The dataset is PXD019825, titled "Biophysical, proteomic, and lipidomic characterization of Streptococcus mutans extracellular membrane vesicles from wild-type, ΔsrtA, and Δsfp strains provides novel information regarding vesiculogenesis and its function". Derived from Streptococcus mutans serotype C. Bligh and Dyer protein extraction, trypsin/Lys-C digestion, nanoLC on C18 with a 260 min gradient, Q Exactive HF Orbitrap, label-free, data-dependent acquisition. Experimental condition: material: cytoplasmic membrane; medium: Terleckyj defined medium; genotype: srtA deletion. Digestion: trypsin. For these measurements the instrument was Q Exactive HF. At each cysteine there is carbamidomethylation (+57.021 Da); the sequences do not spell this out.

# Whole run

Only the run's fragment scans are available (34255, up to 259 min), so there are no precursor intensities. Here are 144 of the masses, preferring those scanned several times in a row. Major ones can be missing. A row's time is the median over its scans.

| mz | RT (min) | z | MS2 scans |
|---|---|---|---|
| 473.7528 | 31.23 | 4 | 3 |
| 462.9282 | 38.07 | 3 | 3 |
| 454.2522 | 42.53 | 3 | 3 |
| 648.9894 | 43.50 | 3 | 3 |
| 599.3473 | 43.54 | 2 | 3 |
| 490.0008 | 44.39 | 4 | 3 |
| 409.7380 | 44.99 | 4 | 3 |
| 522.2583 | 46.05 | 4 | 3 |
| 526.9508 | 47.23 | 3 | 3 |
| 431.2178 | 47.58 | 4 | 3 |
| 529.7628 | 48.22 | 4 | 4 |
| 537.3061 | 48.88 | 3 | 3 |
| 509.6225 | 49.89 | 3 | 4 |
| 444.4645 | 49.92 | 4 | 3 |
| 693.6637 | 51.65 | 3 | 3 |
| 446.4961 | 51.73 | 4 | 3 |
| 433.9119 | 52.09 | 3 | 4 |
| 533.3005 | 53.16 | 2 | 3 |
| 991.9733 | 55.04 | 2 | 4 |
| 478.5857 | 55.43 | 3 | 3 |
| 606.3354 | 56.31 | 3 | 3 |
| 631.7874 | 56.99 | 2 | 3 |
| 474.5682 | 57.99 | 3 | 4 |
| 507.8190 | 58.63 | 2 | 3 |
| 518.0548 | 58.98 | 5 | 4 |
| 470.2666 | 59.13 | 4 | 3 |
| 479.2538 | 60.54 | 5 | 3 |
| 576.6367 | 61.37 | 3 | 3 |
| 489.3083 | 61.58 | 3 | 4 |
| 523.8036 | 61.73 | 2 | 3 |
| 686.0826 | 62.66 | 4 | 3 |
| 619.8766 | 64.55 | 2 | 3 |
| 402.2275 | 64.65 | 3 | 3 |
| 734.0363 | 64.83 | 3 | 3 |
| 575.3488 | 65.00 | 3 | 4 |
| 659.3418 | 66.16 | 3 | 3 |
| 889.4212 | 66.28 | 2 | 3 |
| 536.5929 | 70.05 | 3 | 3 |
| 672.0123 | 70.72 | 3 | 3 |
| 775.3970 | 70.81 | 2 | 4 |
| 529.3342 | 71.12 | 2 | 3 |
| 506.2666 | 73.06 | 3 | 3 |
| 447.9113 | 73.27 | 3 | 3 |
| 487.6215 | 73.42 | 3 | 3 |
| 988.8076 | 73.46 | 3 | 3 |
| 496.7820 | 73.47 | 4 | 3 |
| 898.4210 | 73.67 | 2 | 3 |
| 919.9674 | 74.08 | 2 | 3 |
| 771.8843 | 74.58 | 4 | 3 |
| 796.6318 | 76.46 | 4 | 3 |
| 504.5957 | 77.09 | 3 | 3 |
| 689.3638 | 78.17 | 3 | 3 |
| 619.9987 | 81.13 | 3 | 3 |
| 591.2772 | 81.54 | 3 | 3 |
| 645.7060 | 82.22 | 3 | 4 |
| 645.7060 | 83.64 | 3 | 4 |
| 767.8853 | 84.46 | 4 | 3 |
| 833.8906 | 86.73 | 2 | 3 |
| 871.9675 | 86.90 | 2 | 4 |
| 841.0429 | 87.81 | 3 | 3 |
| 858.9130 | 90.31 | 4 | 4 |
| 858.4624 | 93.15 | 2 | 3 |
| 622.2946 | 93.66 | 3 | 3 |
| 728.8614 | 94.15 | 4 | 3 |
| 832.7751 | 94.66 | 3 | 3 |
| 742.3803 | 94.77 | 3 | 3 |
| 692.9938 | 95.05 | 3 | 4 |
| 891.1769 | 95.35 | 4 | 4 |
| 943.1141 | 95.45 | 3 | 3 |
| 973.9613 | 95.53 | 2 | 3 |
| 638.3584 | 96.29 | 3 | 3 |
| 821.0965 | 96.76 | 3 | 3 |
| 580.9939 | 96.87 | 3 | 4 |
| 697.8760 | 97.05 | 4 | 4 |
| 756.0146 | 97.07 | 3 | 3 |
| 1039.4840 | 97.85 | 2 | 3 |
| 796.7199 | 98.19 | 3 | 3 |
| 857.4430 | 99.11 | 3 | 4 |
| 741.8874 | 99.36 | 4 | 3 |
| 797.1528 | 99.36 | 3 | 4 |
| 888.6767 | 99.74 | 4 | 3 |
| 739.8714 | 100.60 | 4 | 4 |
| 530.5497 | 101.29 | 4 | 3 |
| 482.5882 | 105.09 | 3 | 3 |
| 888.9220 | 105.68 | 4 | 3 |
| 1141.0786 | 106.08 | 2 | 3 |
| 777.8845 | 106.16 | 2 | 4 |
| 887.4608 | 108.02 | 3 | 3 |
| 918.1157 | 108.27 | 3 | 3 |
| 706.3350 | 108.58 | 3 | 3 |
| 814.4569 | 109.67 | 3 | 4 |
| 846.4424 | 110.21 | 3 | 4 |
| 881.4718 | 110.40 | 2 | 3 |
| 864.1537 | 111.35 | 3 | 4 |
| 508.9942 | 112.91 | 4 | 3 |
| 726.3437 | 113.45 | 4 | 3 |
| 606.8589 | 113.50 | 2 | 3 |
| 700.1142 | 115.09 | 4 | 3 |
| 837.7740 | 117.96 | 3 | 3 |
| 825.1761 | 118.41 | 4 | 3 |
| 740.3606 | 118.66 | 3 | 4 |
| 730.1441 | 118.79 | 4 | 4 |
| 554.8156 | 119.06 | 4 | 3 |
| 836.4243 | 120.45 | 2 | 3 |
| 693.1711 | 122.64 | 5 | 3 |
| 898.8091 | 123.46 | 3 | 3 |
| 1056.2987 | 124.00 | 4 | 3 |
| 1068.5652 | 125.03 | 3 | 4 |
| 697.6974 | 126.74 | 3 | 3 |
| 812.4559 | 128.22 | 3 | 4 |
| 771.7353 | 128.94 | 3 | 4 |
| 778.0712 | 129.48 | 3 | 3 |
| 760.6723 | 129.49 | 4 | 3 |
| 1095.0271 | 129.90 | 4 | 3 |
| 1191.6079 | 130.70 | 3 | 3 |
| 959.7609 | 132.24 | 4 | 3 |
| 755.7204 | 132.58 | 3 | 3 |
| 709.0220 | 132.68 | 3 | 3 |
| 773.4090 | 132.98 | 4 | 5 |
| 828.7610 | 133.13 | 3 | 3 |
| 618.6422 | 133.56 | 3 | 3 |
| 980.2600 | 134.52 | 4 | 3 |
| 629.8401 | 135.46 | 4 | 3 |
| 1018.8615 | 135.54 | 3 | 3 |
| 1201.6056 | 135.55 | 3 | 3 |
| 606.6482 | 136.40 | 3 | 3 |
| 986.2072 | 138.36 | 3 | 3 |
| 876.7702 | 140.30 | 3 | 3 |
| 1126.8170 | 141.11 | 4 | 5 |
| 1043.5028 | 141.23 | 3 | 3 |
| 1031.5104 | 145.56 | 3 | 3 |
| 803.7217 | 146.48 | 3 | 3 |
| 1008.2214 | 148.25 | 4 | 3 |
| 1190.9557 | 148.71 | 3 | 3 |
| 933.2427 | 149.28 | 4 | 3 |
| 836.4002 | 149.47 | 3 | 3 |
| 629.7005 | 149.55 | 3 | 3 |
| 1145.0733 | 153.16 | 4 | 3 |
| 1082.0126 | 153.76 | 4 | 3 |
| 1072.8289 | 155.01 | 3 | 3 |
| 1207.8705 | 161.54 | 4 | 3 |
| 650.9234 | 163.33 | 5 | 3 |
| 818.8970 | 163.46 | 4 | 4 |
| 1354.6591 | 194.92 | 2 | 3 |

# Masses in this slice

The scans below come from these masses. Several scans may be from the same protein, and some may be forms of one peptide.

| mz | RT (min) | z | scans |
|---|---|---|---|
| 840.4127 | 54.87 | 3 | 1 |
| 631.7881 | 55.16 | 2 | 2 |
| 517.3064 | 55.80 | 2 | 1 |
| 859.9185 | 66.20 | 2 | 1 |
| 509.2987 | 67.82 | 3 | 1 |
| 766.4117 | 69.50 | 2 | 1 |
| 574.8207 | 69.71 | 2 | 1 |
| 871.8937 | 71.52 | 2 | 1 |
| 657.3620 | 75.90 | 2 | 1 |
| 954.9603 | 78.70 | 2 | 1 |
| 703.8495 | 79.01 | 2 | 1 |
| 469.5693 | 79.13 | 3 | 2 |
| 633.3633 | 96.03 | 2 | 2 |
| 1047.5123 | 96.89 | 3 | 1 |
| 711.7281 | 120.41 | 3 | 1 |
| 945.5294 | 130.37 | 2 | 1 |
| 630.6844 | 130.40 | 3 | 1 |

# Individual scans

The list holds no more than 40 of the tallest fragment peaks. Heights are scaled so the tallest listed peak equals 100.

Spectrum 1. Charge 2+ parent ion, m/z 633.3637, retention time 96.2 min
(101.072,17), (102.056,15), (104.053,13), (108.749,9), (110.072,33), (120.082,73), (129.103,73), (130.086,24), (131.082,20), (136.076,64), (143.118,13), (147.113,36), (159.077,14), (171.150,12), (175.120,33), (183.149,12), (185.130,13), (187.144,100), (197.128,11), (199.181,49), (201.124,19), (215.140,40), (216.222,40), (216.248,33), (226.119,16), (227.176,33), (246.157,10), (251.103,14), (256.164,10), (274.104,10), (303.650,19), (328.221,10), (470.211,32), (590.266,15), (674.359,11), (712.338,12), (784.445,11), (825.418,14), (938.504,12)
Ions assigned:
* 102.06 = imm(E)
* 129.10 = y1-H2O
* 130.09 = y1-NH3
* 136.08 = imm(Y)
* 147.11 = y1
* 187.14 = a2
* 197.13 = b2-H2O
* 215.14 = b2
* 328.22 = b3
* 470.21 = y3
* 712.34 = y5
* 825.42 = y6
* 938.50 = y7
Peptide matches:
1. TILLLLEYCK (99%)
Source protein: Bacitracin synthetase (bacD, Q8DTJ8)

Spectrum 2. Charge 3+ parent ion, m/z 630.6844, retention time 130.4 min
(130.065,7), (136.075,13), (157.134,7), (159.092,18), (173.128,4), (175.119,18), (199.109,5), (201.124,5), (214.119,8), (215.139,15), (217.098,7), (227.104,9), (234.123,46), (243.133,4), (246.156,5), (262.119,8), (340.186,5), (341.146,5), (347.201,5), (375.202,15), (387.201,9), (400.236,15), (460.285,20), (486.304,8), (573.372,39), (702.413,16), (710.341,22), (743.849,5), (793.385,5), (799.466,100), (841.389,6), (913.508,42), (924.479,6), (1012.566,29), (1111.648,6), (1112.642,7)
Ions assigned:
* 173.13 = int(SL-CO)
* 175.12 = y1
* 199.11 = int(PE-CO)
* 201.12 = int(SL)
* 214.12 = int(VN)
* 215.14 = int(LT)
* 227.10 = int(PE)
* 234.12 = a2
* 243.13 = int(EL)
* 246.16 = y2
* 262.12 = b2
* 340.19 = int(PEL)
* 341.15 = int(NPE)
* 347.20 = y3
* 375.20 = b3
* 400.24 = y7(2+)
* 460.29 = y4
* 573.37 = y5
* 702.41 = y6
* 799.47 = y7
* 913.51 = y8
* 1012.57 = y9
* 1111.65 = y10
* 1112.64 = y10 iso1
Peptide matches:
1. NFLGFSLVVNPELLTAR (90%)
Source protein: Trk system potassium uptake protein TrkA (trkA, Q8DSR3)

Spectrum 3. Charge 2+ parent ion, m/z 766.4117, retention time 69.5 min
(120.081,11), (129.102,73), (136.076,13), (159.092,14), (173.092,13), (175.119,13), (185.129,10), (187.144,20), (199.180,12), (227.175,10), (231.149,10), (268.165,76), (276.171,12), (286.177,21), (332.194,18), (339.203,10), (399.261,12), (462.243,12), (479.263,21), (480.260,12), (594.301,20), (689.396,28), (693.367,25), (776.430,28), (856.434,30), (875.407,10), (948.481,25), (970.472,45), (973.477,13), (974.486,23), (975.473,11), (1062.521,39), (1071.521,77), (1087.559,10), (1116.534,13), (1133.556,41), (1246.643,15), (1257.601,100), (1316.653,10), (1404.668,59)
Ions assigned:
* 120.08 = imm(F)
* 129.10 = y1-H2O
* 173.09 = b2
* 268.17 = b3-H2O
* 286.18 = b3
* 332.19 = y3
* 399.26 = b4
* 462.24 = y4-NH3
* 479.26 = y4
* 689.40 = y6
* 776.43 = y7
* 948.48 = y9
* 1062.52 = y10
* 1116.53 = y11-NH3
* 1133.56 = y11
* 1246.64 = y12
Peptide matches:
1. ATILANGDSPLFNAK (99%)
Source protein: Lipid II isoglutaminyl synthase (glutamine-hydrolyzing) subunit MurT (murT, A0AAX1K405)
Likely co-fragmented peptide: KFWTNYVNFTGR, charge 2, m/z 766.88; its peaks: y1 175.12, b2 276.17, y4 480.26, y5 594.30, y6 693.37, y7 856.43, y8 970.47, y9 1071.52, y10 1257.60, y11 1404.67

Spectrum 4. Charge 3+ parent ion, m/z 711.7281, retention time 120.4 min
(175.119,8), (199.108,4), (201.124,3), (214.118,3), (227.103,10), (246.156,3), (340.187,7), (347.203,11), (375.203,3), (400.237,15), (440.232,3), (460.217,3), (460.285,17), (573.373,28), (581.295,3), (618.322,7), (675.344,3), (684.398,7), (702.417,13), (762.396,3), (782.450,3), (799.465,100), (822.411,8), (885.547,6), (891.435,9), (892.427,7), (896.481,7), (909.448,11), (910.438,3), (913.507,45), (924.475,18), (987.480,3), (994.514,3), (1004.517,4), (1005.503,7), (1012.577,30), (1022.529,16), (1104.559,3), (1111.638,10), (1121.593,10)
Against scan 2, the neutral mass is about 243.13 Da heavier. Recurring here: that scan's y4, y5, y6, y7, y7(2+), y8, y9 and y10. Shifted by that mass: scan 2's b3 to 618.32 (b5 here).
Ions assigned:
* 175.12 = y1
* 201.12 = int(SL)
* 214.12 = int(VN)
* 227.10 = b2-NH3
* 246.16 = y2
* 340.19 = int(PEL)
* 347.20 = y3
* 375.20 = int(NFL)
* 400.24 = y7(2+)
* 460.29 = y4
* 573.37 = y5
* 618.32 = b5
* 675.34 = b6
* 684.40 = y6-H2O
* 702.42 = y6
* 782.45 = y7-NH3
* 799.47 = y7
* 822.41 = b7
* 891.44 = b8-H2O
* 892.43 = b8-NH3
* 896.48 = y8-NH3
* 909.45 = b8
* 913.51 = y8
* 1004.52 = b9-H2O
* 1005.50 = b9-NH3
* 1012.58 = y9
* 1022.53 = b9
* 1104.56 = b10-NH3
* 1111.64 = y10
* 1121.59 = b10
Peptide matches:
1. DKNFLGFSLVVNPELLTAR (99%)
Source protein: Trk system potassium uptake protein TrkA (trkA, Q8DSR3)

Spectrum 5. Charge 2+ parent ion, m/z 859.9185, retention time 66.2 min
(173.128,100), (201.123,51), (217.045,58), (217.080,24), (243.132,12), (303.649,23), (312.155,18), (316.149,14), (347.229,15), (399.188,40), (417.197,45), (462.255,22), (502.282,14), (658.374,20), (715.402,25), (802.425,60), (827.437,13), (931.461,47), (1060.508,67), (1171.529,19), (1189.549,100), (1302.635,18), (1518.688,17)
Ions assigned:
* 173.13 = a2
* 201.12 = b2
* 217.08 = int(DT)
* 243.13 = int(LE)
* 312.16 = int(PVD)
* 316.15 = b3
* 347.23 = y3
* 399.19 = b4-H2O
* 417.20 = b4
* 462.26 = y4
* 658.37 = y6
* 715.40 = y7
* 802.43 = y8
* 931.46 = y9
* 1060.51 = y10
* 1171.53 = y11-H2O
* 1189.55 = y11
* 1302.64 = y12
* 1518.69 = y14
Peptide matches:
1. SIDTLEEESGPVDSLK (99%)
Source protein: Bacitracin synthetase (bacD, Q8DTJ8)

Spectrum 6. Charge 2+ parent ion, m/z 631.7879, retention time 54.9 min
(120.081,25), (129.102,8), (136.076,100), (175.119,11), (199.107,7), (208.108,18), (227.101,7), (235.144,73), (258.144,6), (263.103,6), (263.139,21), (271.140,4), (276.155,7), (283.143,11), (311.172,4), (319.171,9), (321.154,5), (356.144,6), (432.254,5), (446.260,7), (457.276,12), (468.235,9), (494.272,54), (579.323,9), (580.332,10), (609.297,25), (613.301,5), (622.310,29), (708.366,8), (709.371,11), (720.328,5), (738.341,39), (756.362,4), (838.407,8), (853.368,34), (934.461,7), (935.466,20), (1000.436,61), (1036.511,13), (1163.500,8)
Ions assigned:
* 120.08 = imm(F)
* 129.10 = y1-H2O
* 136.08 = imm(Y)
Peptide matches:
1. NPEYSNTYFK (55%)
2. another sequence or form (45%)
Source protein: Trk system potassium uptake protein TrkA (trkA, Q8DSR3), if the peptide is right
Likely co-fragmented peptide: QPTPEEFISGR, charge 2, m/z 630.81; its peaks: y1 175.12, y3 319.17, y4 432.25, y5 579.32, y6 708.37, y8 934.46

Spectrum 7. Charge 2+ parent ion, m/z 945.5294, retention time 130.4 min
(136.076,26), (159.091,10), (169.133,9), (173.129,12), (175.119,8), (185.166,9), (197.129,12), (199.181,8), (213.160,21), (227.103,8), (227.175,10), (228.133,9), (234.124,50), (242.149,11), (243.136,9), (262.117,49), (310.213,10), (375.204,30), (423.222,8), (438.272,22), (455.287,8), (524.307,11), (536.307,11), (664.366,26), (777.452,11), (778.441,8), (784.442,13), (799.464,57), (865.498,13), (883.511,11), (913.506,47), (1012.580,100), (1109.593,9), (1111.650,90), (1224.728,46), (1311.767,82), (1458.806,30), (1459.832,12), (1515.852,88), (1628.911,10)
Same neutral mass as scan 2, in a different charge state and at about the same time. Recurring here: that scan's b2, b3, y1, y7, y8, y9 and y10.
Ions assigned:
* 175.12 = y1
* 185.17 = int(LV-CO)
* 199.18 = int(LL-CO)
* 213.16 = int(LV)
* 227.10 = int(PE)
* 227.18 = int(LL)
* 234.12 = a2
* 243.14 = int(EL)
* 262.12 = b2
* 375.20 = b3
* 799.46 = y7
* 913.51 = y8
* 1012.58 = y9
* 1111.65 = y10
* 1224.73 = y11
* 1311.77 = y12
* 1458.81 = y13
* 1515.85 = y14
* 1628.91 = y15
Peptide matches:
1. NFLGFSLVVNPELLTAR (99%)
Source protein: Trk system potassium uptake protein TrkA (trkA, Q8DSR3)

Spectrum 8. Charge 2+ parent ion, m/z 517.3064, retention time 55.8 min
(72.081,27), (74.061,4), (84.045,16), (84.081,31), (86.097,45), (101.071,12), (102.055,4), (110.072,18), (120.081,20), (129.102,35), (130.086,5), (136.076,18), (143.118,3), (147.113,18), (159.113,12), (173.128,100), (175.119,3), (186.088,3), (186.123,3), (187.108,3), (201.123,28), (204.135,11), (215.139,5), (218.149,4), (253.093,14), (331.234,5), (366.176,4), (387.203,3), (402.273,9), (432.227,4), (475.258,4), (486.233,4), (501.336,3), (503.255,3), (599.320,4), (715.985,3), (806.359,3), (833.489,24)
Ions assigned:
* 72.08 = imm(V)
* 74.06 = a1
* 84.08 = imm(K-NH3)
* 86.10 = imm(L/I)
* 120.08 = imm(F)
* 129.10 = y1-H2O
* 130.09 = y1-NH3
* 147.11 = y1
* 173.13 = a2
* 186.09 = int(AN)
* 201.12 = b2
* 218.15 = y2
* 331.23 = y3
* 402.27 = y4
* 432.23 = int(VANF)
* 501.34 = y5
* 833.49 = y8
Peptide matches:
1. TVANFVALAK (99%)
Source protein: peptidylprolyl isomerase (IGS65_005480, A0AAX1JZU1)

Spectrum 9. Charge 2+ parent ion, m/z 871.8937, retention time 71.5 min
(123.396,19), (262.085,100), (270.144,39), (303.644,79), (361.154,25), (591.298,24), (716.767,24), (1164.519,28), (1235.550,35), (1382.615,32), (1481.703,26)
Ions assigned:
* 262.09 = b2
* 361.15 = b3
* 591.30 = y5
* 1164.52 = y10
* 1235.55 = y11
* 1382.62 = y12
* 1481.70 = y13
Peptide matches:
1. TCVFASDEEIEDISK (90%)
Source protein: Bacitracin synthetase (bacD, Q8DTJ8)

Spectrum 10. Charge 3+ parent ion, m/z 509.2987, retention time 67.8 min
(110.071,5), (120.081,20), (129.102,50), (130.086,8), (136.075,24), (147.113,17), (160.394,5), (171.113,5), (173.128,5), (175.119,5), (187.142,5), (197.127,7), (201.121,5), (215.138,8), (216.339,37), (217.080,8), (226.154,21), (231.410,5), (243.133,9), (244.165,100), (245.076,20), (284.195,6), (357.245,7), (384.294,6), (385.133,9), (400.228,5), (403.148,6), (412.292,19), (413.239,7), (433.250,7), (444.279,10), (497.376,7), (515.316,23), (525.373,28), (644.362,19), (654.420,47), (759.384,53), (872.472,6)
Ions assigned:
* 129.10 = y1-H2O
* 130.09 = y1-NH3
* 147.11 = y1
* 171.11 = int(AV)
* 173.13 = int(SL-CO)
* 201.12 = int(SL)
* 215.14 = int(LE-CO)
* 217.08 = int(DE-CO)
* 226.15 = y2-H2O
* 243.13 = int(LE)
* 244.17 = y2
* 245.08 = int(DE)
* 284.20 = int(IAV)
* 357.25 = y3
* 384.29 = a4
* 412.29 = b4
* 413.24 = int(AVLE)
* 433.25 = b8-NH3(2+)
* 444.28 = y4
* 497.38 = a5
* 515.32 = y5
* 525.37 = b5
* 644.36 = y6
* 654.42 = b6
* 759.38 = y7
* 872.47 = y8
Peptide matches:
1. KIAVLEIDEASLPK (99%)
Source protein: Lipid II isoglutaminyl synthase (glutamine-hydrolyzing) subunit MurT (murT, A0AAX1K405)

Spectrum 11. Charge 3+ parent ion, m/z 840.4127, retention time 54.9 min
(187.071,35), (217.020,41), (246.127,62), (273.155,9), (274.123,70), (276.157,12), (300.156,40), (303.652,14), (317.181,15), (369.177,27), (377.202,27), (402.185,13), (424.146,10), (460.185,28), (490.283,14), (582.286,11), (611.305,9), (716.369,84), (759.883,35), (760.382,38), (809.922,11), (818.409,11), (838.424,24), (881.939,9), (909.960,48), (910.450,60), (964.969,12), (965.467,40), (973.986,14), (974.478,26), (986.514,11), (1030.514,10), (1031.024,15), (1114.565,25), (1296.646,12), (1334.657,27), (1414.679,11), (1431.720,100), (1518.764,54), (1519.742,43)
Ions assigned:
* 187.07 = b2
* 246.13 = int(LC-CO)
* 274.12 = int(LC)
* 276.16 = y2
* 300.16 = b3
* 377.20 = y3
* 460.19 = b4
* 490.28 = y4
* 716.37 = y6
* 759.88 = y13(2+)
* 760.38 = y13(2+) iso1
* 909.96 = y17(2+)
* 964.97 = y18-H2O(2+)
* 965.47 = y18-NH3(2+)
* 973.99 = y18(2+)
* 986.51 = y8
* 1030.51 = y19(2+)
* 1031.02 = y19(2+) iso1
* 1114.57 = y9
* 1334.66 = y11
* 1414.68 = y12-NH3
* 1431.72 = y12
* 1518.76 = y13
Peptide matches:
1. GELCLQGSGVSPGYQNRPELTEK (99%)
Source protein: Bacitracin synthetase (bacD, Q8DTJ8)

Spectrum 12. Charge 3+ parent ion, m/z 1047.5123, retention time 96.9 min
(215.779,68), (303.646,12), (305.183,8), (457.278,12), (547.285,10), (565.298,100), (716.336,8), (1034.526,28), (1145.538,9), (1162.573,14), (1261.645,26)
Ions assigned:
* 305.18 = y3
* 547.29 = y5-H2O
* 565.30 = y5
* 716.34 = b8
* 1034.53 = y9
* 1145.54 = y10-NH3
* 1162.57 = y10
* 1261.65 = y11
Peptide matches:
1. GALSMANAGPNTNGSQFFIVQNQNLPYSAK as its M+1 isotope (30%)
2. GALSMANAGPNTN(+0.98)GSQFFIVQNQNLPYSAK (20%)
3. another sequence or form (50%)
The extra dalton could be deamidation or an isotope peak.
Source protein: peptidylprolyl isomerase (IGS65_005480, A0AAX1JZU1), if the peptide is right

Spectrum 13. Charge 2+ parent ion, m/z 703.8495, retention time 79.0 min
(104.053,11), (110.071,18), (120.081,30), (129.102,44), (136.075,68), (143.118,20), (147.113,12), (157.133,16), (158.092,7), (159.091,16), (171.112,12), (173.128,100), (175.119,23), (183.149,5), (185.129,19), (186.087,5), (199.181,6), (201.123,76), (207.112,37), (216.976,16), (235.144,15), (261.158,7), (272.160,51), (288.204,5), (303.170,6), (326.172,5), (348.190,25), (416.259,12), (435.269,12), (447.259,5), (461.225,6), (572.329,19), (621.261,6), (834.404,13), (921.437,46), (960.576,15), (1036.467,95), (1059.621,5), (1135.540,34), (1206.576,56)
Ions assigned:
* 104.05 = imm(M)
* 110.07 = imm(H)
* 120.08 = imm(F)
* 143.12 = int(AV-CO)
* 157.13 = int(IA-CO)
* 158.09 = y1-NH3
* 171.11 = int(AV)
* 173.13 = a2
* 175.12 = y1
* 185.13 = int(IA)
* 201.12 = b2
* 261.16 = int(FI)
* 272.16 = b3
* 288.20 = y2
* 435.27 = y3
* 461.23 = y7(2+)
* 572.33 = y4
* 834.40 = y6
* 921.44 = y7
* 1036.47 = y8
* 1135.54 = y9
* 1206.58 = y10
Peptide matches:
1. SIAVDSMMHFIR (99%)
Source protein: Trk system potassium uptake protein TrkA (trkA, Q8DSR3)

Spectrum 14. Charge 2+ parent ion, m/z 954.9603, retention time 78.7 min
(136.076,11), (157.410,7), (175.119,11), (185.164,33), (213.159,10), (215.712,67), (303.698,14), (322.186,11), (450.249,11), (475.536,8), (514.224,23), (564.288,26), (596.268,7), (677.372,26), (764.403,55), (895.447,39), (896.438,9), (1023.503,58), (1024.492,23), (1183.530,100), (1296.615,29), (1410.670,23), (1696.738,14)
Ions assigned:
* 175.12 = y1
* 185.16 = a2
* 213.16 = b2
* 322.19 = y2
* 450.25 = y3
* 564.29 = y4
* 596.27 = b6-NH3
* 677.37 = y5
* 764.40 = y6
* 895.45 = y7
* 1023.50 = y8
* 1183.53 = y9
* 1296.62 = y10
* 1410.67 = y11
* 1696.74 = y14
Peptide matches:
1. IVDGNNLCQMSLNQFR (99%)
Source protein: Trk system potassium uptake protein TrkA (trkA, Q8DSR3)

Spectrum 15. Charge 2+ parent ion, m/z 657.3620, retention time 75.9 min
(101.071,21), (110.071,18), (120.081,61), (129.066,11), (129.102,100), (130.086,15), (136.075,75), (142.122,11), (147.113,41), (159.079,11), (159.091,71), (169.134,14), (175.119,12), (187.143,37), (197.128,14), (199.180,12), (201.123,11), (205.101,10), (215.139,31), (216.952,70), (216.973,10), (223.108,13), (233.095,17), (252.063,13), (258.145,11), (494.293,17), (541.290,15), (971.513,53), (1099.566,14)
Ions assigned:
* 101.07 = imm(Q)
* 120.08 = imm(F)
* 129.10 = y1-H2O
* 130.09 = y1-NH3
* 136.08 = imm(Y)
* 147.11 = y1
* 187.14 = a2
* 197.13 = b2-H2O
* 215.14 = b2
* 494.29 = y4
* 541.29 = y9-H2O(2+)
* 971.51 = y8
* 1099.57 = y9
Peptide matches:
1. ITQSNLYSFLK (90%)
Source protein: Bacitracin synthetase (bacD, Q8DTJ8)

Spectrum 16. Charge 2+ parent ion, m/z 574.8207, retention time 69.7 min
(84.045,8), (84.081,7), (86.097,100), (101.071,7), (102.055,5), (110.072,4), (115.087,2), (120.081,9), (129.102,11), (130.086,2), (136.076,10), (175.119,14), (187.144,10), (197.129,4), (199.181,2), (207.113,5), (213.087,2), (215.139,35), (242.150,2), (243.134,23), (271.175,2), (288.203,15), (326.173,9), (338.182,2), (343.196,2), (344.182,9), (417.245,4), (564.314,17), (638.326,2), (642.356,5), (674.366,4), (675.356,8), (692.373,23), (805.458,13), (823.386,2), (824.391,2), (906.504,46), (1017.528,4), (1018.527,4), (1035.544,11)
Ions assigned:
* 84.05 = imm(E-H2O)
* 86.10 = imm(L/I)
* 101.07 = imm(Q)
* 102.06 = imm(E)
* 120.08 = imm(F)
* 175.12 = y1
* 215.14 = a2
* 242.15 = int(LQ)
* 243.13 = b2
* 271.18 = y2-NH3
* 288.20 = y2
* 326.17 = b3-H2O
* 343.20 = int(TLQ)
* 344.18 = b3
* 417.25 = y3
* 564.31 = y4
* 674.37 = y5-H2O
* 692.37 = y5
* 805.46 = y6
* 906.50 = y7
* 1017.53 = y8-H2O
* 1018.53 = y8-NH3
* 1035.54 = y8
Peptide matches:
1. IETLQFEIR (99%)
Source protein: Trk system potassium uptake protein TrkA (trkA, Q8DSR3)

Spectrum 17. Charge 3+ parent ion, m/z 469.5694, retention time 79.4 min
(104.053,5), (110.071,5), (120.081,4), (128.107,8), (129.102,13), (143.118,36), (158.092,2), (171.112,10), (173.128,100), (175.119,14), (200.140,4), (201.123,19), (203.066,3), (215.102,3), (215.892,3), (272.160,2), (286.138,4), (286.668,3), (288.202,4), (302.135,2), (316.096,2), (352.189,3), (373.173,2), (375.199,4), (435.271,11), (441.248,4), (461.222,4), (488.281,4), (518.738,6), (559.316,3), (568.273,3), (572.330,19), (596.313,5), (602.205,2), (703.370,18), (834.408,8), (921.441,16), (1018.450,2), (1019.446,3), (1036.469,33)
The same neutral mass as scan 13, in a different charge state and at about the same time. Recurring here: scan 13's y1, y2, y3, y4, y6, y7, y7(2+) and y8.
Ions assigned:
* 104.05 = imm(M)
* 110.07 = imm(H)
* 120.08 = imm(F)
* 143.12 = int(AV-CO)
* 158.09 = y1-NH3
* 171.11 = int(AV)
* 173.13 = a2
* 175.12 = y1
* 201.12 = b2
* 203.07 = int(DS)
* 215.10 = int(VD)
* 272.16 = b3
* 286.14 = int(AVD)
* 286.67 = y4(2+)
* 288.20 = y2
* 302.14 = int(VDS)
* 352.19 = y5(2+)
* 373.17 = int(AVDS)
* 435.27 = y3
* 461.22 = y7(2+)
* 518.74 = y8(2+)
* 568.27 = y9(2+)
* 572.33 = y4
* 703.37 = y5
* 834.41 = y6
* 921.44 = y7
* 1018.45 = y8-H2O
* 1019.45 = y8-NH3
* 1036.47 = y8
Peptide matches:
1. SIAVDSMMHFIR (99%)
Source protein: Trk system potassium uptake protein TrkA (trkA, Q8DSR3)

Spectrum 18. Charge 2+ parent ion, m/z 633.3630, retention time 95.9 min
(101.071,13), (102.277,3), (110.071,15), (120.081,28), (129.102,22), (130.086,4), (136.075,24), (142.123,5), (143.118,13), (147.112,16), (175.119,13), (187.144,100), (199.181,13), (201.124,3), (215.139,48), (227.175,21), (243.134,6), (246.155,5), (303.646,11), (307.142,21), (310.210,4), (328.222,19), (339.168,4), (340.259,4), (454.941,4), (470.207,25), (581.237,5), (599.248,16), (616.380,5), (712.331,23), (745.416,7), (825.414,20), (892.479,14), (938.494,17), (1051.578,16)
Same precursor as scan 1 and at about the same time. Recurring here: that scan's b2, b3, y1, y3, y5, y6 and y7.
Ions assigned:
* 129.10 = y1-H2O
* 130.09 = y1-NH3
* 136.08 = imm(Y)
* 147.11 = y1
* 187.14 = a2
* 199.18 = int(IL-CO)
* 215.14 = b2
* 227.18 = int(IL)
* 243.13 = int(LE)
* 307.14 = y2
* 310.21 = b3-H2O
* 328.22 = b3
* 340.26 = int(ILL)
* 470.21 = y3
* 581.24 = y4-H2O
* 599.25 = y4
* 712.33 = y5
* 825.41 = y6
* 938.49 = y7
* 1051.58 = y8
Peptide matches:
1. TILLLLEYCK (99%)
Source protein: Bacitracin synthetase (bacD, Q8DTJ8)

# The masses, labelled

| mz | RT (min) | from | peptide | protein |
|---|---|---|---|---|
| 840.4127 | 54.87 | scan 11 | GELCLQGSGVSPGYQNRPELTEK | bacD |
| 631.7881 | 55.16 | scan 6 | NPEYSNTYFK (uncertain) | trkA, if the peptide is right |
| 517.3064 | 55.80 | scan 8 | TVANFVALAK | peptidylprolyl isomerase (A0AAX1JZU1) |
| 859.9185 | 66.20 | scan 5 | SIDTLEEESGPVDSLK | bacD |
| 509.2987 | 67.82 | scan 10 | KIAVLEIDEASLPK | murT |
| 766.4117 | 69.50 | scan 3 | ATILANGDSPLFNAK | murT |
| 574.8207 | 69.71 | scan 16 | IETLQFEIR | trkA |
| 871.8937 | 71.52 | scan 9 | TCVFASDEEIEDISK | bacD |
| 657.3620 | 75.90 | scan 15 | ITQSNLYSFLK | bacD |
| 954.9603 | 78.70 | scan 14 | IVDGNNLCQMSLNQFR | trkA |
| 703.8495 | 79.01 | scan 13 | SIAVDSMMHFIR | trkA |
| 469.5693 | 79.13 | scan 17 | SIAVDSMMHFIR | trkA |
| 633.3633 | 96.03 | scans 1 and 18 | TILLLLEYCK | bacD |
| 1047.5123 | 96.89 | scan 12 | GALSMANAGPNTNGSQFFIVQNQNLPYSAK as its M+1 isotope (only a guess) | peptidylprolyl isomerase (A0AAX1JZU1), if the peptide is right |
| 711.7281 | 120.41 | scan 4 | DKNFLGFSLVVNPELLTAR | trkA |
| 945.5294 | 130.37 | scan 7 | NFLGFSLVVNPELLTAR | trkA |
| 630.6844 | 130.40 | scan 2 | NFLGFSLVVNPELLTAR | trkA |

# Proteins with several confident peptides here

- Scans 1, 5, 9, 11, 15 and 18: 5 peptides of Bacitracin synthetase (bacD, Q8DTJ8). These scans cover residues 83-98, 657-667, 705-719, 829-851 and 1441-1450 of its 1455 residues.
- Scans 2, 4, 7, 13, 14, 16 and 17: 5 peptides of Trk system potassium uptake protein TrkA (trkA, Q8DSR3). These scans cover residues 110-128, 157-172, 348-359 and 380-388 of its 451 residues. Scan 6 may belong here too.
- Scans 3 and 10: 2 peptides of Lipid II isoglutaminyl synthase (glutamine-hydrolyzing) subunit MurT (murT, A0AAX1K405). These scans cover residues 105-118 and 161-175 of its 447 residues.